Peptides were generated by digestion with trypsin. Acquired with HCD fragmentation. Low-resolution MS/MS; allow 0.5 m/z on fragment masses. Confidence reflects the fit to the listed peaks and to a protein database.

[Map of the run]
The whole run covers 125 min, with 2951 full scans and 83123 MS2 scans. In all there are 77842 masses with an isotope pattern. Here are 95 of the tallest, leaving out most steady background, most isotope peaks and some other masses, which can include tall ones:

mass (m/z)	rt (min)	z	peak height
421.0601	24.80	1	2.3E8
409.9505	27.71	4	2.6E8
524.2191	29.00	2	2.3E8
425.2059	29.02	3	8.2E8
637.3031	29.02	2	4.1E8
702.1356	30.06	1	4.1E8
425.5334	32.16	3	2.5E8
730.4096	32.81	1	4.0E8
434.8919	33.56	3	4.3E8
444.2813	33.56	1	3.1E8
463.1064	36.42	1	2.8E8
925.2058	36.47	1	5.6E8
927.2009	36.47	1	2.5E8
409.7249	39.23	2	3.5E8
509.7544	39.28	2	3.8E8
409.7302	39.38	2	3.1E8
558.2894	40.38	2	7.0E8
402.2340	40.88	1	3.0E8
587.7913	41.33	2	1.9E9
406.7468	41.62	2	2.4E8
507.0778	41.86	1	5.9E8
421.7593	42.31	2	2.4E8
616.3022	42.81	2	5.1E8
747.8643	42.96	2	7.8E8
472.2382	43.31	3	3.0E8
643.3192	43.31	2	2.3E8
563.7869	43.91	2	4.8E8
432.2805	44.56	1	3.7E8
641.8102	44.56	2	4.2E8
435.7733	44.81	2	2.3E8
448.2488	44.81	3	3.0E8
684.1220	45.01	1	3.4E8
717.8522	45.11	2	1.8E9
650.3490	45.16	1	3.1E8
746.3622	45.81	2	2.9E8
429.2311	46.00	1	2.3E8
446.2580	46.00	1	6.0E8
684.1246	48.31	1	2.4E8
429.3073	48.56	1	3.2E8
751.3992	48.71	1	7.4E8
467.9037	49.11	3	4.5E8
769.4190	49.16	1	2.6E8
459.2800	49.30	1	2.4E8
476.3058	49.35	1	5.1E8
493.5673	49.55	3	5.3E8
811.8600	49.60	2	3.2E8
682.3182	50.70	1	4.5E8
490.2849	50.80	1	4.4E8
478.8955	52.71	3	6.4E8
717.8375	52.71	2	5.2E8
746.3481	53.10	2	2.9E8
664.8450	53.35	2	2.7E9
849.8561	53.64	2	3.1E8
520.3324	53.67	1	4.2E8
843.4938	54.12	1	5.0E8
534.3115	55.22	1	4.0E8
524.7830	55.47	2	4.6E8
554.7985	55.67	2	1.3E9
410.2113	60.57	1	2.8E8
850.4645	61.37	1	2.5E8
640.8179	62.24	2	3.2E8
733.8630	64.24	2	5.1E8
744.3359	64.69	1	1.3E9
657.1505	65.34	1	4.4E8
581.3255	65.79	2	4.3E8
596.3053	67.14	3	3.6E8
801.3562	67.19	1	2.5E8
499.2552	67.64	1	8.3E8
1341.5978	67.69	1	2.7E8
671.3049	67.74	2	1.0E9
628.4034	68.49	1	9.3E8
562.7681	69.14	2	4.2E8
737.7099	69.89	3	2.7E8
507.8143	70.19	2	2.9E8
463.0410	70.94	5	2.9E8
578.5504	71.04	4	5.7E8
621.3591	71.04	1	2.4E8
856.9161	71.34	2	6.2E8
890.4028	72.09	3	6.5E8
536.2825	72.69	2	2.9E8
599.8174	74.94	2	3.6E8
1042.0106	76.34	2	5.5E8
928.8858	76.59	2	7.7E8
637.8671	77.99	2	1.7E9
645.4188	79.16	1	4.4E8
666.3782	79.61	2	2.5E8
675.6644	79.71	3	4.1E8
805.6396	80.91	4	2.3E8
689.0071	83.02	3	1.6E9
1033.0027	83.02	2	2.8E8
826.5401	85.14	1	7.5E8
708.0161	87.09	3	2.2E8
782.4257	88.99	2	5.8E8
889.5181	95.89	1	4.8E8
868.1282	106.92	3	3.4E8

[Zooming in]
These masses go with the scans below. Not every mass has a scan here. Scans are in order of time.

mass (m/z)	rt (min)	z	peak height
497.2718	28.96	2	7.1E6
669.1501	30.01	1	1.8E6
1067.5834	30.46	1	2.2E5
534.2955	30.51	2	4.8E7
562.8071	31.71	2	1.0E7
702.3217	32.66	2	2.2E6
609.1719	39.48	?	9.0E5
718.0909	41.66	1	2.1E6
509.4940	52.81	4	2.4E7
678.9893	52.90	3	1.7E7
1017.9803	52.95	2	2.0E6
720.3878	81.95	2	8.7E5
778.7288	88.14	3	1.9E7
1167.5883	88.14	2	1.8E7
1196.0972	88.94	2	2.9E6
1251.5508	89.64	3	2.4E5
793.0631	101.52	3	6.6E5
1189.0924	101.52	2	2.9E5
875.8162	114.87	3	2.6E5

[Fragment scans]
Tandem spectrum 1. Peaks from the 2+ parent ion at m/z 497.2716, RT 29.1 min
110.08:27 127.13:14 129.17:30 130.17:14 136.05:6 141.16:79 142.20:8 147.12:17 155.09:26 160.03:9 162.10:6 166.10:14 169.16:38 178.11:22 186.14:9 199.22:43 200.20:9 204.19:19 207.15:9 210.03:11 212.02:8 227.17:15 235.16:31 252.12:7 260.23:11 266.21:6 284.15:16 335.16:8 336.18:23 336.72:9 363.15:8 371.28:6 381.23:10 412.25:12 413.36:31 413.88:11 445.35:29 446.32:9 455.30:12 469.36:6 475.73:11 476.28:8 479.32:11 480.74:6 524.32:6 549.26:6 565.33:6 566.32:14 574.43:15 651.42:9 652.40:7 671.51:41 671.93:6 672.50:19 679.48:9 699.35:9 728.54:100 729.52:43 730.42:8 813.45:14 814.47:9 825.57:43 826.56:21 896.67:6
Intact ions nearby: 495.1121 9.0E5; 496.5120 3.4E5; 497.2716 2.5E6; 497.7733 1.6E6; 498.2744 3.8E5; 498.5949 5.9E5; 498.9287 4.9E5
Interpretation: PAPGPEGQLK, 99%
Ions assigned: 728.54 y7, 141.16 a2, 729.52 y7 13C, 825.57 y8, 671.51 y6, 169.16 b2, 413.36 y8^2+, 129.17 y1-H2O, 445.35 y4, 826.56 y8 13C, 147.12 y1, 574.43 y5, 260.23 y2, 446.32 y4 13C, 266.21 b3, 549.26 b6, 371.28 y3-NH3, 896.67 y9

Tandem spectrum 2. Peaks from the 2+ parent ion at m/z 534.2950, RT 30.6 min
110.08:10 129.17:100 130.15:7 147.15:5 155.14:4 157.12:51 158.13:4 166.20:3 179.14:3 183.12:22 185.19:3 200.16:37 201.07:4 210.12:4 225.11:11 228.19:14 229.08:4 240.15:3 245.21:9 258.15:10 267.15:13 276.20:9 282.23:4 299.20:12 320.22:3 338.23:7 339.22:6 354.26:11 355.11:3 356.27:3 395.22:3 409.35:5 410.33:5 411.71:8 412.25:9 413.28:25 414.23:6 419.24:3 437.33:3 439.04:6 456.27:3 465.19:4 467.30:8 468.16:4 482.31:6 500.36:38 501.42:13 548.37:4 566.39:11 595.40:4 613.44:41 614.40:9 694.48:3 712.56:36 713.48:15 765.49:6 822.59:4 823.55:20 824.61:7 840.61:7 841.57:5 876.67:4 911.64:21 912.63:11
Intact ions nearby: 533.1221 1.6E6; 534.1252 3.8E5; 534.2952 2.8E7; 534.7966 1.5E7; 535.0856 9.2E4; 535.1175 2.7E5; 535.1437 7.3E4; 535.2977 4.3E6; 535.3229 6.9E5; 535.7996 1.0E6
Interpretation: GVAQVISHEK, 99%
Ions assigned: 129.17 a2, 157.12 b2, 613.44 y5, 500.36 y4, 200.16 a3, 712.56 y6, 413.28 y3, 911.64 y8, 823.55 y7-NH3, 713.48 y6 13C, 228.19 b3, 501.42 y4 13C, 912.63 y8 13C, 110.08 Imm-H, 258.15 y2-H2O, 276.20 y2, 614.40 y5 13C, 840.61 y7, 338.23 b4-H2O, 824.61 y7-NH3 13C, 414.23 y3 13C, 482.31 y4-H2O, 147.15 y1, 841.57 y7 13C, 822.59 y7-H2O, 210.12 b3-H2O, 595.40 y5-H2O, 437.33 b5-H2O, 356.27 b4, 694.48 y6-H2O, 395.22 y3-H2O

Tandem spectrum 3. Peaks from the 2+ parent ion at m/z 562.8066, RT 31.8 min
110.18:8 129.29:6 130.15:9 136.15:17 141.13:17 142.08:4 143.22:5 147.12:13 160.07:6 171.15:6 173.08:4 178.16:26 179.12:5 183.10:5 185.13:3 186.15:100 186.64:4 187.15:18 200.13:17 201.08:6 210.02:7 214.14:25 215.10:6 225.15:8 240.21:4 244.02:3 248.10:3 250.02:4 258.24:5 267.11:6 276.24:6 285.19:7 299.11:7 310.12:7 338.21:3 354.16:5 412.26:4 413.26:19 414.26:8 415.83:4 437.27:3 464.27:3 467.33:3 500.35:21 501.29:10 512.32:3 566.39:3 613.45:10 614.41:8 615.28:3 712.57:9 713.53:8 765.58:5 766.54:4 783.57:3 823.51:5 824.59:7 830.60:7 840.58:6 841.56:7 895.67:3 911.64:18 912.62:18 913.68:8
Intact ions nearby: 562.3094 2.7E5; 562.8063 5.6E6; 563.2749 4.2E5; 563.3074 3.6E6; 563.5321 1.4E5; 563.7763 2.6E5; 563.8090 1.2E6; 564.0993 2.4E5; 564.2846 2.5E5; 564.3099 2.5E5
Compared with scan 2, the neutral mass is about 57.02 Da heavier. Shared peaks include that scan's y1, y2, y4, y5, y7 and y8. Moved by the same mass: scan 2's b2 to 214.14, b3 to 285.19.
Interpretation: (cam)-GVAQVISHEK, 70%; or none of these, 30%
Ions assigned: 186.15 a2, 214.14 b2, 500.35 y4, 413.26 y3 or b4, 911.64 y8, 147.12 y1, 613.45 y5, 130.15 y1-NH3, 712.57 y6 or b7, 110.18 Imm-H, 285.19 b3, 276.24 y2, 840.58 y7, 267.11 b3-H2O, 258.24 y2-H2O, 823.51 y7-NH3, 512.32 b5

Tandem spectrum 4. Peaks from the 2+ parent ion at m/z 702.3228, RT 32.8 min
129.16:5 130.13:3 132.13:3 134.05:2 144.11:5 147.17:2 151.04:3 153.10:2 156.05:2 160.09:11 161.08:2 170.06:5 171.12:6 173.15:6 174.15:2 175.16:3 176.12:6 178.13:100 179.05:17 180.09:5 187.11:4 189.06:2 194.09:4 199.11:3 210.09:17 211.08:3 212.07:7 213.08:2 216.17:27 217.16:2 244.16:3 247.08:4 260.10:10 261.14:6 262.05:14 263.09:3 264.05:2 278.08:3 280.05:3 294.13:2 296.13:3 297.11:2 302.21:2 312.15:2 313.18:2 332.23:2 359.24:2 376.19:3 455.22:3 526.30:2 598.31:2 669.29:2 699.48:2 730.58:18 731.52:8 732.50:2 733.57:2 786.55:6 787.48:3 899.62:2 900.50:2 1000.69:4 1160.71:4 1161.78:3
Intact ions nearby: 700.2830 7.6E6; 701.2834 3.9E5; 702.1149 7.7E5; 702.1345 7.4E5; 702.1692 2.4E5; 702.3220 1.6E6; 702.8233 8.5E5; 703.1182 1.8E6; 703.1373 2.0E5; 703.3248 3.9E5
Interpretation: (cam)-WC(cam)TISTHEANK, 40%; or none of these, 60%
Ions assigned: 216.17 a1, 786.55 y7, 129.16 y1-H2O, 1000.69 y9, 1160.71 y10, 244.16 b1, 1161.78 y10 13C, 787.48 y7 13C, 376.19 a2, 699.48 y6, 147.17 y1

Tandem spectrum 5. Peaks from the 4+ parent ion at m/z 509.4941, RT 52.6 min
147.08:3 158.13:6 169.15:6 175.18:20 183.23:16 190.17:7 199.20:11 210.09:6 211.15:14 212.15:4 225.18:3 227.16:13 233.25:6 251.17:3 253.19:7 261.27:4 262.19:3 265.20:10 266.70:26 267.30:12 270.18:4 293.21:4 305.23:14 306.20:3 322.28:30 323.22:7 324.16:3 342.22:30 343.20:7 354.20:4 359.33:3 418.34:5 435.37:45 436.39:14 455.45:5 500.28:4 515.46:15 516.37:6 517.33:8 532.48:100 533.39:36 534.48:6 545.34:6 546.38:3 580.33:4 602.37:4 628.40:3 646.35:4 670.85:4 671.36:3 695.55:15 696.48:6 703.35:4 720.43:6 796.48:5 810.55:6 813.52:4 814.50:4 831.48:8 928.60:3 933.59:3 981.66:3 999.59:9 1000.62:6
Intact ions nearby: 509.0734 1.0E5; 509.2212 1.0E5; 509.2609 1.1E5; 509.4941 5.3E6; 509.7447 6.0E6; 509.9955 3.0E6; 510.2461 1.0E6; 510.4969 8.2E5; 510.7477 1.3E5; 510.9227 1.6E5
Interpretation: YEDHTGKPAPEDYPLFR, 99%
Ions assigned: 532.48 y4, 435.37 y3, 533.39 y4 13C, 322.28 y2, 266.70 y4^2+, 175.18 y1, 695.55 y5, 515.46 y4-NH3, 305.23 y2-NH3, 436.39 y3 13C, 265.20 a2, 999.59 b9, 831.48 b7, 517.33 a4, 545.34 b4, 810.55 y6, 1000.62 b9 13C, 696.48 y5 13C, 516.37 y4-NH3 13C, 418.34 y3-NH3, 703.35 b6, 813.52 b7-H2O, 293.21 b2, 646.35 b5, 928.60 b8, 546.38 b4 13C, 628.40 b5-H2O

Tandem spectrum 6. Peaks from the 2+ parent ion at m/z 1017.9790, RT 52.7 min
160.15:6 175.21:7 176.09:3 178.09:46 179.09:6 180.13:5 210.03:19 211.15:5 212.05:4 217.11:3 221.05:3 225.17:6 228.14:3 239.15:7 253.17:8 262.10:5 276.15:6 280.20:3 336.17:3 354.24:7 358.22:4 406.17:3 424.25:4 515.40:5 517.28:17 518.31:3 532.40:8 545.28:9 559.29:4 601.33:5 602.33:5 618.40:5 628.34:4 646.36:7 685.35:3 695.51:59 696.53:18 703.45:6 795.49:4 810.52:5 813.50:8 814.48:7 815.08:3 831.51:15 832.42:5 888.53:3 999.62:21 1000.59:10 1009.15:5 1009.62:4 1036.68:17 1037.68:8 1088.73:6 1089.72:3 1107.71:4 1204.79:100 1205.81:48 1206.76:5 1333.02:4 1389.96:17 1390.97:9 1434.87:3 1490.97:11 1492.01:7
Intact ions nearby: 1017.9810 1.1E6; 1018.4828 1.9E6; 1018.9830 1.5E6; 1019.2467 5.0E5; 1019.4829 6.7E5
The same neutral mass as scan 5, at another charge and at about the same time. Recurring here: that scan's b5, b6, b7, b9, y1, y4, y5 and y6.
Interpretation: YEDHTGKPAPEDYPLFR, 99%
Ions assigned: 1204.79 y10, 695.51 y5, 1205.81 y10 13C, 999.62 b9, 696.53 y5 13C, 1389.96 y12, 517.28 a4, 1036.68 y8, 831.51 b7, 1490.97 y13, 1000.59 b9 13C, 545.28 b4, 1390.97 y12 13C, 532.40 y4, 813.50 b7-H2O, 1037.68 y8 13C, 1492.01 y13 13C, 175.21 y1, 646.36 b5, 703.45 b6, 1009.15 precursor-H2O^2+, 810.52 y6, 618.40 a5, 832.42 b7 13C, 515.40 y4-NH3, 628.34 b5-H2O, 1107.71 y9, 685.35 b6-H2O

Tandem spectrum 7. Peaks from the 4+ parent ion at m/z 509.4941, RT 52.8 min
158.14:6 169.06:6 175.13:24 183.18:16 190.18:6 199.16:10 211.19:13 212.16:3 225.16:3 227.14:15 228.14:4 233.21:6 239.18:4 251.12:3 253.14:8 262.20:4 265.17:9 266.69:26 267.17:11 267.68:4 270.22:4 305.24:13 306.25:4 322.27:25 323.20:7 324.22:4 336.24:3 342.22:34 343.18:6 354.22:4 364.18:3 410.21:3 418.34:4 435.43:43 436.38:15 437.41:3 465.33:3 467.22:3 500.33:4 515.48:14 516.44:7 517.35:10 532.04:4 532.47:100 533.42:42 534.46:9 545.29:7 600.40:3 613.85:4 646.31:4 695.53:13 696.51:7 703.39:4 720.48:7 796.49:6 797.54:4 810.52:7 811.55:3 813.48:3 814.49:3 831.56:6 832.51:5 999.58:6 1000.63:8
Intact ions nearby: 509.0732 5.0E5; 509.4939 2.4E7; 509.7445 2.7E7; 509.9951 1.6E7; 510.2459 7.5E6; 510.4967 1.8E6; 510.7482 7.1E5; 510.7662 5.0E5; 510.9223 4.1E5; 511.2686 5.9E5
Same precursor as scan 5 and at about the same time. Recurring here: scan 5's b9, y1, y2, y3, y4, y4^2+, y5 and y6.
Interpretation: YEDHTGKPAPEDYPLFR, 99%
Ions assigned: 532.47 y4, 435.43 y3, 533.42 y4 13C, 266.69 y4^2+, 322.27 y2, 175.13 y1, 436.38 y3 13C, 515.48 y4-NH3, 305.24 y2-NH3, 695.53 y5, 517.35 a4, 265.17 a2, 696.51 y5 13C, 545.29 b4, 810.52 y6, 999.58 b9, 831.56 b7, 646.31 b5, 500.33 b9^2+, 703.39 b6, 418.34 y3-NH3, 813.48 b7-H2O, 811.55 y6 13C

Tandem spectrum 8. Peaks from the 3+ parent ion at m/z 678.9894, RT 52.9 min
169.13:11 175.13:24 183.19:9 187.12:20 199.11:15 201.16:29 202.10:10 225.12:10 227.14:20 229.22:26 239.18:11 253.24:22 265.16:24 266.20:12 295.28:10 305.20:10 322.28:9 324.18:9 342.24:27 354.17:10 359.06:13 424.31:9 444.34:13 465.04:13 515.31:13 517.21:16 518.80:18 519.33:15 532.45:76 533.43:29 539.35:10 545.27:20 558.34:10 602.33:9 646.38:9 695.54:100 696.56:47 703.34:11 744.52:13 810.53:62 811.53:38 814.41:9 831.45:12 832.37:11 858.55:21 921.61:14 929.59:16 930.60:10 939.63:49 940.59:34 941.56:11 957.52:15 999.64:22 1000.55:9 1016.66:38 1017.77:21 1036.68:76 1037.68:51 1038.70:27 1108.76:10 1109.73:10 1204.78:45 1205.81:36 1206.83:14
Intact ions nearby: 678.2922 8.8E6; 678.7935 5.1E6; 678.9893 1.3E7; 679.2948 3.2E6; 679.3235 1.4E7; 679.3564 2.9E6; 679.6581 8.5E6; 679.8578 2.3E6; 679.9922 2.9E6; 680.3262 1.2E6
Same neutral mass as scan 5, in a different charge state and at about the same time. Recurring here: scan 5's b6, b7, b9, y1, y2, y4, y5 and y6.
Interpretation: YEDHTGKPAPEDYPLFR, 99%
Ions assigned: 695.54 y5, 532.45 y4, 1036.68 y8, 810.53 y6, 1037.68 y8 13C, 939.63 y7, 696.56 y5 13C, 1204.78 y10, 811.53 y6 13C, 1205.81 y10 13C, 940.59 y7 13C, 533.43 y4 13C, 265.16 a2, 175.13 y1, 999.64 b9, 545.27 b4, 518.80 y8^2+, 921.61 y7-H2O, 465.04 b8^2+, 831.45 b7, 703.34 b6, 322.28 y2, 646.38 b5, 814.41 y14^2+ or b7-NH3, 1000.55 b9 13C

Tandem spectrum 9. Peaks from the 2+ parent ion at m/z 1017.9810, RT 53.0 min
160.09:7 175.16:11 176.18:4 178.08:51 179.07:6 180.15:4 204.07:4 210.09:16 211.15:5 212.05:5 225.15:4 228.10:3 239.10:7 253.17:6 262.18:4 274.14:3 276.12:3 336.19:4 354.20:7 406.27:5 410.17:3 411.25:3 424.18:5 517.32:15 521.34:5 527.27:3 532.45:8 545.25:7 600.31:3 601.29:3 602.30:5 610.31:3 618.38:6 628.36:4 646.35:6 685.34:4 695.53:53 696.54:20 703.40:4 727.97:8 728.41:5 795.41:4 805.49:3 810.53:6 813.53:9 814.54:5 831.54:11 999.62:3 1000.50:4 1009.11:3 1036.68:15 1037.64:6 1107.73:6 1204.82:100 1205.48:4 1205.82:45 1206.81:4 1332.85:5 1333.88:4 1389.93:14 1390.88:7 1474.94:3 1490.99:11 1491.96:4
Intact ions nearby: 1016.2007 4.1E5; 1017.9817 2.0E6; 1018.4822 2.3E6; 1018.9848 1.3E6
Same neutral mass as scan 5, in a different charge state and at about the same time. Shared peaks include that scan's b5, b6, b7, b9, y1, y4, y5 and y6.
Interpretation: YEDHTGKPAPEDYPLFR, 99%
Ions assigned: 1204.82 y10, 695.53 y5, 696.54 y5 13C, 517.32 a4, 1036.68 y8, 1389.93 y12, 831.54 b7, 1490.99 y13, 175.16 y1, 813.53 b7-H2O, 532.45 y4, 1390.88 y12 13C, 810.53 y6, 1107.73 y9, 1037.64 y8 13C, 646.35 b5, 618.38 a5, 1332.85 y11, 1491.96 y13 13C, 1333.88 y11 13C, 628.36 b5-H2O, 703.40 b6, 685.34 b6-H2O, 999.62 b9, 1009.11 precursor-H2O^2+, 527.27 b4-H2O

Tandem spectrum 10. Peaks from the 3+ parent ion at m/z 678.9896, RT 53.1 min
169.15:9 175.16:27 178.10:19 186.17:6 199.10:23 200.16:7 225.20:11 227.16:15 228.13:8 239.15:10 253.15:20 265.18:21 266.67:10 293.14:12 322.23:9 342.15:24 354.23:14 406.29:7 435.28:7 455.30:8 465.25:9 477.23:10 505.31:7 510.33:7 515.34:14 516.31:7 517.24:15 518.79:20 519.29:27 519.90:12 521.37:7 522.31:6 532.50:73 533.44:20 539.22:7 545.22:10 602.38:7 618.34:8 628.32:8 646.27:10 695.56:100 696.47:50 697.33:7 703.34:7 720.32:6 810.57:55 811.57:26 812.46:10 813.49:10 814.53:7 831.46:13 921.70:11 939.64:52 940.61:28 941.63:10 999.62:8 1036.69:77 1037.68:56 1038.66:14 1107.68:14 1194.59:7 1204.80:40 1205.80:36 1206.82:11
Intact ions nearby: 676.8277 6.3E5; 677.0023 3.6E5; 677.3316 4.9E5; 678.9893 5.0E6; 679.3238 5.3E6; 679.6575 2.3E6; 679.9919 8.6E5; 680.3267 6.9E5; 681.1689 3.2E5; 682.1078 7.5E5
The same neutral mass as scan 5, in a different charge state. Recurring here: that scan's b7, b9, y1, y2, y3, y4, y5 and y6.
Interpretation: YEDHTGKPAPEDYPLFR, 99%
Ions assigned: 695.56 y5, 1036.69 y8, 532.50 y4, 1037.68 y8 13C, 810.57 y6, 939.64 y7, 696.47 y5 13C, 1204.80 y10, 1205.80 y10 13C, 940.61 y7 13C, 175.16 y1, 811.57 y6 13C, 265.18 a2, 533.44 y4 13C, 518.79 y8^2+, 1107.68 y9, 831.46 b7, 293.14 b2, 646.27 b5, 813.49 b7-H2O, 322.23 y2, 999.62 b9, 628.32 b5-H2O, 703.34 b6, 435.28 y3

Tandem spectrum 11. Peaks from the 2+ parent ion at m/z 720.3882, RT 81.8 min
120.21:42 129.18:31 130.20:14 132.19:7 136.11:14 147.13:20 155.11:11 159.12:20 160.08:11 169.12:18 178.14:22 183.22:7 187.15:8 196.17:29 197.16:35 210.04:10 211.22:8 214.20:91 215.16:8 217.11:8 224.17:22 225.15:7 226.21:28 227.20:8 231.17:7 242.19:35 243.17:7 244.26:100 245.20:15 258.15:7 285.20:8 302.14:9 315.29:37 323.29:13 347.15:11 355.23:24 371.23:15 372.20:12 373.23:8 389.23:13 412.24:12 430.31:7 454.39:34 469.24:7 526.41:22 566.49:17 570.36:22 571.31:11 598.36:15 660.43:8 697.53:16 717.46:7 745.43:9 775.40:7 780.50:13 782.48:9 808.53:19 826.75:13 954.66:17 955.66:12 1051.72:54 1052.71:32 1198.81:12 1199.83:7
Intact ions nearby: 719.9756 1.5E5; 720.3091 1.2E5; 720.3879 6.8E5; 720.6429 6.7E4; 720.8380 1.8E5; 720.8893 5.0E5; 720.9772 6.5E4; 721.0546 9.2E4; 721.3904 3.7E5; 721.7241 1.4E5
Interpretation: QIFPGAEGWPLPK, 99%
Ions assigned: 244.26 y2, 214.20 a2, 1051.72 y10, 120.21 Imm-F, 242.19 b2, 454.39 y4, 1052.71 y10 13C, 129.18 y1-H2O, 226.21 y2-H2O, 526.41 b5-NH3 or y10^2+, 224.17 b2-H2O, 147.13 y1, 159.12 Imm-W, 808.53 y7-H2O, 954.66 y9, 697.53 y6, 371.23 b3-H2O, 389.23 b3, 1198.81 y11, 955.66 y9 13C, 782.48 b8-H2O, 1199.83 y11 13C, 469.24 b4-NH3

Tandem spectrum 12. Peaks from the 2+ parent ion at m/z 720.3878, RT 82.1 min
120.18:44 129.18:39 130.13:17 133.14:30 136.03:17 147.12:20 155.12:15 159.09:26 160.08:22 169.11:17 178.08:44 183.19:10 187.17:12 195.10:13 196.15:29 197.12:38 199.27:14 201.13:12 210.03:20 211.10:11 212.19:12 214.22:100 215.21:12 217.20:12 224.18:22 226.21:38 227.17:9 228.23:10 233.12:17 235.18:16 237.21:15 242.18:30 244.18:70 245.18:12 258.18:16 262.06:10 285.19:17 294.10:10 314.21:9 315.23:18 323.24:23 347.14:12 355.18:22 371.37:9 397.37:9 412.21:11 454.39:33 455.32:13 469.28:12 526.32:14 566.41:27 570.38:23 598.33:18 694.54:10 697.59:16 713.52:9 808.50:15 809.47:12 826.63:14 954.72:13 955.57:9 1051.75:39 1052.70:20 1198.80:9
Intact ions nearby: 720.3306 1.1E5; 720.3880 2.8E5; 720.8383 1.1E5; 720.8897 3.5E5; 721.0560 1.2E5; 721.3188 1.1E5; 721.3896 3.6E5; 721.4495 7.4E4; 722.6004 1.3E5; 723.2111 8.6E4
Same precursor as scan 11 and at about the same time. Recurring here: scan 11's b2, y1, y2, y4, y10 and y11.
Interpretation: QIFPGAEGWPLPK, 99%
Ions assigned: 214.22 a2, 244.18 y2, 120.18 Imm-F, 129.18 y1-H2O, 1051.75 y10, 226.21 y2-H2O, 454.39 y4, 242.18 b2, 159.09 Imm-W, 224.18 b2-H2O, 1052.70 y10 13C, 147.12 y1, 808.50 y7-H2O, 526.32 b5-NH3, 455.32 y4 13C, 469.28 b4-NH3, 1198.80 y11

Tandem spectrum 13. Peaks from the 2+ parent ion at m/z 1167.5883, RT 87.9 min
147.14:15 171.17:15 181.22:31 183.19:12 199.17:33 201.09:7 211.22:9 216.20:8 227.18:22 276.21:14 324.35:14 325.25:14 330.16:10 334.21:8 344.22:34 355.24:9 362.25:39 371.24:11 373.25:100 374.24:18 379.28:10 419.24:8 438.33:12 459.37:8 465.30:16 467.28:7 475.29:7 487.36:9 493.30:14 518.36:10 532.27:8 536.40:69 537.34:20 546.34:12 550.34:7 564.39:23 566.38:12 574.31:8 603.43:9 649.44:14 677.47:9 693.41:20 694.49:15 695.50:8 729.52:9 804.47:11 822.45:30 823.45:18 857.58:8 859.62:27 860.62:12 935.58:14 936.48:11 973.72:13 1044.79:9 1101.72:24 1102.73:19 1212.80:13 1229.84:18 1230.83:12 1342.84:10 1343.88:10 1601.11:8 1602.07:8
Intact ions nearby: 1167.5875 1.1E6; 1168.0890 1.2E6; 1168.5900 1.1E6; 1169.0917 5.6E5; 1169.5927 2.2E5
Interpretation: GIPTYMAEEIQGANPILYPEK, 99%
Ions assigned: 373.25 y3, 536.40 y4, 859.62 y7, 1101.72 y10, 537.34 y4 13C, 1102.73 y10 13C, 1229.84 y11, 374.24 y3 13C, 171.17 b2, 147.14 y1, 649.44 y5, 276.21 y2, 1212.80 y11-NH3, 973.72 y8, 1230.83 y11 13C, 860.62 y7 13C, 518.36 y4-H2O, 1342.84 y12, 1343.88 y12 13C, 355.24 y3-H2O, 1044.79 y9, 532.27 b5

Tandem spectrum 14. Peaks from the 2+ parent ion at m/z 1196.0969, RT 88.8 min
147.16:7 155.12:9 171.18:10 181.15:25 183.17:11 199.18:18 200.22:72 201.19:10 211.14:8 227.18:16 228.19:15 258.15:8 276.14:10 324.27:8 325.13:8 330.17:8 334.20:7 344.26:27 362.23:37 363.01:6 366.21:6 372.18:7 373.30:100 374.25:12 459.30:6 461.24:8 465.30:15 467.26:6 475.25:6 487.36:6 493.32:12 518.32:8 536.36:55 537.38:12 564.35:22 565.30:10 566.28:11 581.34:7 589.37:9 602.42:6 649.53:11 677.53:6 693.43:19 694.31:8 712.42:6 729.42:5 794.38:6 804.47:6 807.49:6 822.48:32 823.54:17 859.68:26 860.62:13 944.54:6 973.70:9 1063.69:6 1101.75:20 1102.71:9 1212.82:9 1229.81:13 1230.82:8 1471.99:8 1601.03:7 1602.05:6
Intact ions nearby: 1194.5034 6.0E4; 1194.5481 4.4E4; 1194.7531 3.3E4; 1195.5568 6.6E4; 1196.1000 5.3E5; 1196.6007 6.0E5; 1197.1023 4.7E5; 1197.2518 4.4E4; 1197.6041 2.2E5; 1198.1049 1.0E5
Against scan 13, this peptide measures about 57.02 Da heavier. The peaks in common include that scan's y1, y3, y4, y5, y7, y8, y10 and y11. Shifted by that mass: scan 13's b5 to 589.37.
Interpretation: (cam)-GIPTYMAEEIQGANPILYPEK, 65%; or none of these, 35%
Ions assigned: 373.30 y3, 200.22 a2, 536.36 y4, 859.68 y7, 1101.75 y10, 860.62 y7 13C, 1229.81 y11, 374.25 y3 13C, 537.38 y4 13C, 649.53 y5, 1102.71 y10 13C, 973.70 y8, 1212.82 y11-NH3, 589.37 b5, 518.32 y4-H2O, 1471.99 y13, 1230.82 y11 13C, 1601.03 y14, 147.16 y1, 1602.05 y14 13C

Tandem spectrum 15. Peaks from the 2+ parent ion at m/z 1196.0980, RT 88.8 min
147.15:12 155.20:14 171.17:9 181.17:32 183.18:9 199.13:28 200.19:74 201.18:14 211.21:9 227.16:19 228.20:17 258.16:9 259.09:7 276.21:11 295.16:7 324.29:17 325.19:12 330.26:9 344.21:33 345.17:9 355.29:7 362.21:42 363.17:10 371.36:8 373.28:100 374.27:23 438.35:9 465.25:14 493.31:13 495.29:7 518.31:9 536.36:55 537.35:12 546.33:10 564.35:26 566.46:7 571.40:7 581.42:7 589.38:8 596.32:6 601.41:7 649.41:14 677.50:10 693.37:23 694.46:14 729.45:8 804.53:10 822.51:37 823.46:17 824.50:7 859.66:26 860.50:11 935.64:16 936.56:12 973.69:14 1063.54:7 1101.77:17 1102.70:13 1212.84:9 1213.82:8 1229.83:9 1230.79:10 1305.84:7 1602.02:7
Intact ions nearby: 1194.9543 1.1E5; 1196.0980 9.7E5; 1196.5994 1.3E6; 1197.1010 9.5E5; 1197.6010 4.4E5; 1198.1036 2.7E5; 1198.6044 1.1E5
Compared with scan 13, the neutral mass is about 57.02 Da heavier. The peaks in common include scan 13's y2, y3, y4, y5, y7, y8, y10 and y11. Shifted by that mass: that scan's b2 to 228.20, b5 to 589.38.
Interpretation: (cam)-GIPTYMAEEIQGANPILYPEK, 70%; or none of these, 30%
Ions assigned: 373.28 y3, 200.19 a2, 536.36 y4, 859.66 y7, 374.27 y3 13C, 228.20 b2, 1101.77 y10, 973.69 y8, 649.41 y5, 1102.70 y10 13C, 537.35 y4 13C, 147.15 y1, 860.50 y7 13C, 276.21 y2, 211.21 b2-NH3, 518.31 y4-H2O, 1229.83 y11, 258.16 y2-H2O, 589.38 b5, 355.29 y3-H2O, 571.40 b5-H2O

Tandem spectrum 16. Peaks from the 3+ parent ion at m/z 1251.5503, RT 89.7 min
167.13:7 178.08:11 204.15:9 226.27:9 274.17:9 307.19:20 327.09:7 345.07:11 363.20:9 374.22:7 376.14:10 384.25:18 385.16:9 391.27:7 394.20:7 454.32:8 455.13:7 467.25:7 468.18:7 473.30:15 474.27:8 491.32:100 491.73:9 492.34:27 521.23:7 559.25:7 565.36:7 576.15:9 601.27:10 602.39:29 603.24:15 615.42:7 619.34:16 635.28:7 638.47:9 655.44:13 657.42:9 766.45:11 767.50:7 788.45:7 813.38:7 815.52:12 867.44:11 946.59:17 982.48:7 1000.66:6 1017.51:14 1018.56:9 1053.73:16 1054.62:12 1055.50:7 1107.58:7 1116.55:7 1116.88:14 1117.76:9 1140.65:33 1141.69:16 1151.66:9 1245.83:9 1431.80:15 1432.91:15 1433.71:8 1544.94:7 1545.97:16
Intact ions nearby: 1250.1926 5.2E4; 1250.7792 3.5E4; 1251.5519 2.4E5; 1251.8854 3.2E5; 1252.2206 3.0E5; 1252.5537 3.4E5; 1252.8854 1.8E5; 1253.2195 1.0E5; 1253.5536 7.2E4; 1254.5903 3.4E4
Interpretation: PSAQTGIC(cam)MAVEGDNC(cam)VFDGVIYQSGETFQPSC(cam)K, 99%
Ions assigned: 491.32 y4, 1140.65 y10, 602.39 y5-NH3, 307.19 y2, 384.25 b4, 946.59 b9, 619.34 y5, 1141.69 y10 13C, 1053.73 y9, 603.24 y5-NH3 13C, 1431.80 y12, 473.30 y4-H2O, 1432.91 y12 13C, 1017.51 b10, 655.44 b7, 1054.62 y9 13C, 815.52 b8, 766.45 y6, 867.44 y7, 601.27 y5-H2O, 638.47 b7-NH3, 1018.56 b10 13C, 1544.94 y13, 167.13 b2-H2O, 394.20 y3, 1116.55 b11, 767.50 y6 13C, 467.25 b5-H2O, 1000.66 b10-NH3

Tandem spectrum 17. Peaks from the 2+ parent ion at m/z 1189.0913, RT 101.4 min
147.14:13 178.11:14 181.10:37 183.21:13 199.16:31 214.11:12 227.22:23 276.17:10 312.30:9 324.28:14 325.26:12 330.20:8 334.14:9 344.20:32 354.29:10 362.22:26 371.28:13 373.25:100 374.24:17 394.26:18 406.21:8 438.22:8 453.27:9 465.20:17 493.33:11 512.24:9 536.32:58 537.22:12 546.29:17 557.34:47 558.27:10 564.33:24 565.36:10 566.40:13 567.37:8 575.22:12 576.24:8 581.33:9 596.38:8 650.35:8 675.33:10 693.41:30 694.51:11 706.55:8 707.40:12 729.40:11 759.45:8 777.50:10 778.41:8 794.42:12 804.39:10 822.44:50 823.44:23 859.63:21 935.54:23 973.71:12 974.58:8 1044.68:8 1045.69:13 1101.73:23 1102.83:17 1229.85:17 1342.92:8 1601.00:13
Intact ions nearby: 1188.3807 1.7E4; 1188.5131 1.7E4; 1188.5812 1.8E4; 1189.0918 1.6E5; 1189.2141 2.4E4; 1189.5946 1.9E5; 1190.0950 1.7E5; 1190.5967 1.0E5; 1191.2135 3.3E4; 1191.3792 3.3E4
Relative to scan 13, the neutral mass is about 43.01 Da heavier. Recurring here: that scan's y3, y4, y7, y8, y9, y10, y11 and y12. Shifted by that mass: scan 13's b2 to 214.11, b5 to 575.22.
Interpretation: (carb)-GIPTYMAEEIQGANPILYPEK, 85%; or none of these, 15%
Ions assigned: 373.25 y3, 536.32 y4, 557.34 b5-H2O, 1101.73 y10, 859.63 y7, 394.26 b4-H2O, 1102.83 y10 13C, 374.24 y3 13C, 1229.85 y11, 1601.00 y14, 147.14 y1, 973.71 y8, 537.22 y4 13C, 575.22 b5, 214.11 b2, 276.17 y2, 558.27 b5-H2O 13C, 777.50 b7, 706.55 b6, 974.58 y8 13C, 1342.92 y12, 759.45 b7-H2O, 1044.68 y9

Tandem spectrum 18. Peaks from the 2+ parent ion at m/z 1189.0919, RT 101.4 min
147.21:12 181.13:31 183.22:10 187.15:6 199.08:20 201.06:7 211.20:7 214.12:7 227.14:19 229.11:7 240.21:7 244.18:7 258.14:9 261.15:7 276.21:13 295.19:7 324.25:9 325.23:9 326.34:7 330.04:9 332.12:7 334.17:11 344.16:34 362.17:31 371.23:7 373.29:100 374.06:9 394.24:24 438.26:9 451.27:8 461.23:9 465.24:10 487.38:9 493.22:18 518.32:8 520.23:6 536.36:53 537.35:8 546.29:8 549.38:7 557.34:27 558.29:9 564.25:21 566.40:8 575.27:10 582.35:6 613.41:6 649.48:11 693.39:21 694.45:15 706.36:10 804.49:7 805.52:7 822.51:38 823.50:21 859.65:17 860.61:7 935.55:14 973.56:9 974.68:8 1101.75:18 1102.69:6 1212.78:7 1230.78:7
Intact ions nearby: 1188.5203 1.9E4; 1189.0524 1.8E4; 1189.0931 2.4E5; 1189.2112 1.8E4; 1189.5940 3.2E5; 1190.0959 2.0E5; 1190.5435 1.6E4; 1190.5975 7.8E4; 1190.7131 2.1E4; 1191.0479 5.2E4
The same precursor as scan 17 and at about the same time. Recurring here: that scan's b6, y1, y2, y3, y4, y7, y8 and y10.
Interpretation: (carb)-GIPTYMAEEIQGANPILYPEK, 85%; or none of these, 15%
Ions assigned: 373.29 y3, 536.36 y4, 557.34 b5-H2O, 394.24 b4-H2O, 1101.75 y10, 859.65 y7, 276.21 y2, 147.21 y1, 649.48 y5, 706.36 b6, 575.27 b5, 258.14 y2-H2O, 973.56 y8, 558.29 b5-H2O 13C, 537.35 y4 13C, 518.32 y4-H2O, 860.61 y7 13C, 1212.78 y11-NH3, 214.12 b2, 1102.69 y10 13C

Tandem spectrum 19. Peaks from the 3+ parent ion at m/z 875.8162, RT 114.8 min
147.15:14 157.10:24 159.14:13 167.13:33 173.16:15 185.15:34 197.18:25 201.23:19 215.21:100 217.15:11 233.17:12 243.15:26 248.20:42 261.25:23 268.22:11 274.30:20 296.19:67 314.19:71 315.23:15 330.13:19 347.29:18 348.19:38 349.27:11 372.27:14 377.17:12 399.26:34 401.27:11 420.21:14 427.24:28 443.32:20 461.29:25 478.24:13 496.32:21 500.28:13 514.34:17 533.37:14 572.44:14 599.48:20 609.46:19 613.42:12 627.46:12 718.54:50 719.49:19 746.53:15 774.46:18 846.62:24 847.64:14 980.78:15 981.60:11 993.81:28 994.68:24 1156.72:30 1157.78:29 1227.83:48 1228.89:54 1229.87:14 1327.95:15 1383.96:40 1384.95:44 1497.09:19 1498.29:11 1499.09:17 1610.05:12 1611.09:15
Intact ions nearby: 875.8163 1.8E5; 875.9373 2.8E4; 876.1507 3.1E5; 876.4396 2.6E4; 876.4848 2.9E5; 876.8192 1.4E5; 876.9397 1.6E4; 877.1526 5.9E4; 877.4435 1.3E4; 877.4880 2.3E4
Interpretation: ELPSEISIFLLGVAYFKGQWVTK, 99%
Ions assigned: 215.21 a2, 718.54 y6, 1227.83 y10, 248.20 y2, 1383.96 y12, 1156.72 y9, 993.81 y8, 427.24 b4, 243.15 b2, 846.62 y7, 443.32 y11^3+, 1497.09 y13, 719.49 y6 13C, 347.29 y3, 147.15 y1, 533.37 y4, 847.64 y7 13C, 159.14 Imm-W, 1610.05 y14, 1498.29 y13 13C

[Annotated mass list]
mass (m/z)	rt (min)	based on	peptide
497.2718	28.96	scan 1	PAPGPEGQLK
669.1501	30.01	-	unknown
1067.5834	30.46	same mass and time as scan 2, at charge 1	GVAQVISHEK
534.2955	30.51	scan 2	GVAQVISHEK
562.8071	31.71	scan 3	(cam)-GVAQVISHEK (uncertain)
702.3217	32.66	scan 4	(cam)-WC(cam)TISTHEANK (only a guess)
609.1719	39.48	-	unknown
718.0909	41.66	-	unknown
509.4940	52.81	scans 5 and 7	YEDHTGKPAPEDYPLFR
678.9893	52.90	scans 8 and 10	YEDHTGKPAPEDYPLFR
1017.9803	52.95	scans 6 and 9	YEDHTGKPAPEDYPLFR
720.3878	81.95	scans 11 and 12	QIFPGAEGWPLPK
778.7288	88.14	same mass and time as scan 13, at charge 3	GIPTYMAEEIQGANPILYPEK
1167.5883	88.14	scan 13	GIPTYMAEEIQGANPILYPEK
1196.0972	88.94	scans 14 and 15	(cam)-GIPTYMAEEIQGANPILYPEK (uncertain)
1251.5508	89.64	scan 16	PSAQTGIC(cam)MAVEGDNC(cam)VFDGVIYQSGETFQPSC(cam)K
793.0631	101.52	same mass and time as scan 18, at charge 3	(carb)-GIPTYMAEEIQGANPILYPEK
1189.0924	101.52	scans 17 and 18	(carb)-GIPTYMAEEIQGANPILYPEK
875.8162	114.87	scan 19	ELPSEISIFLLGVAYFKGQWVTK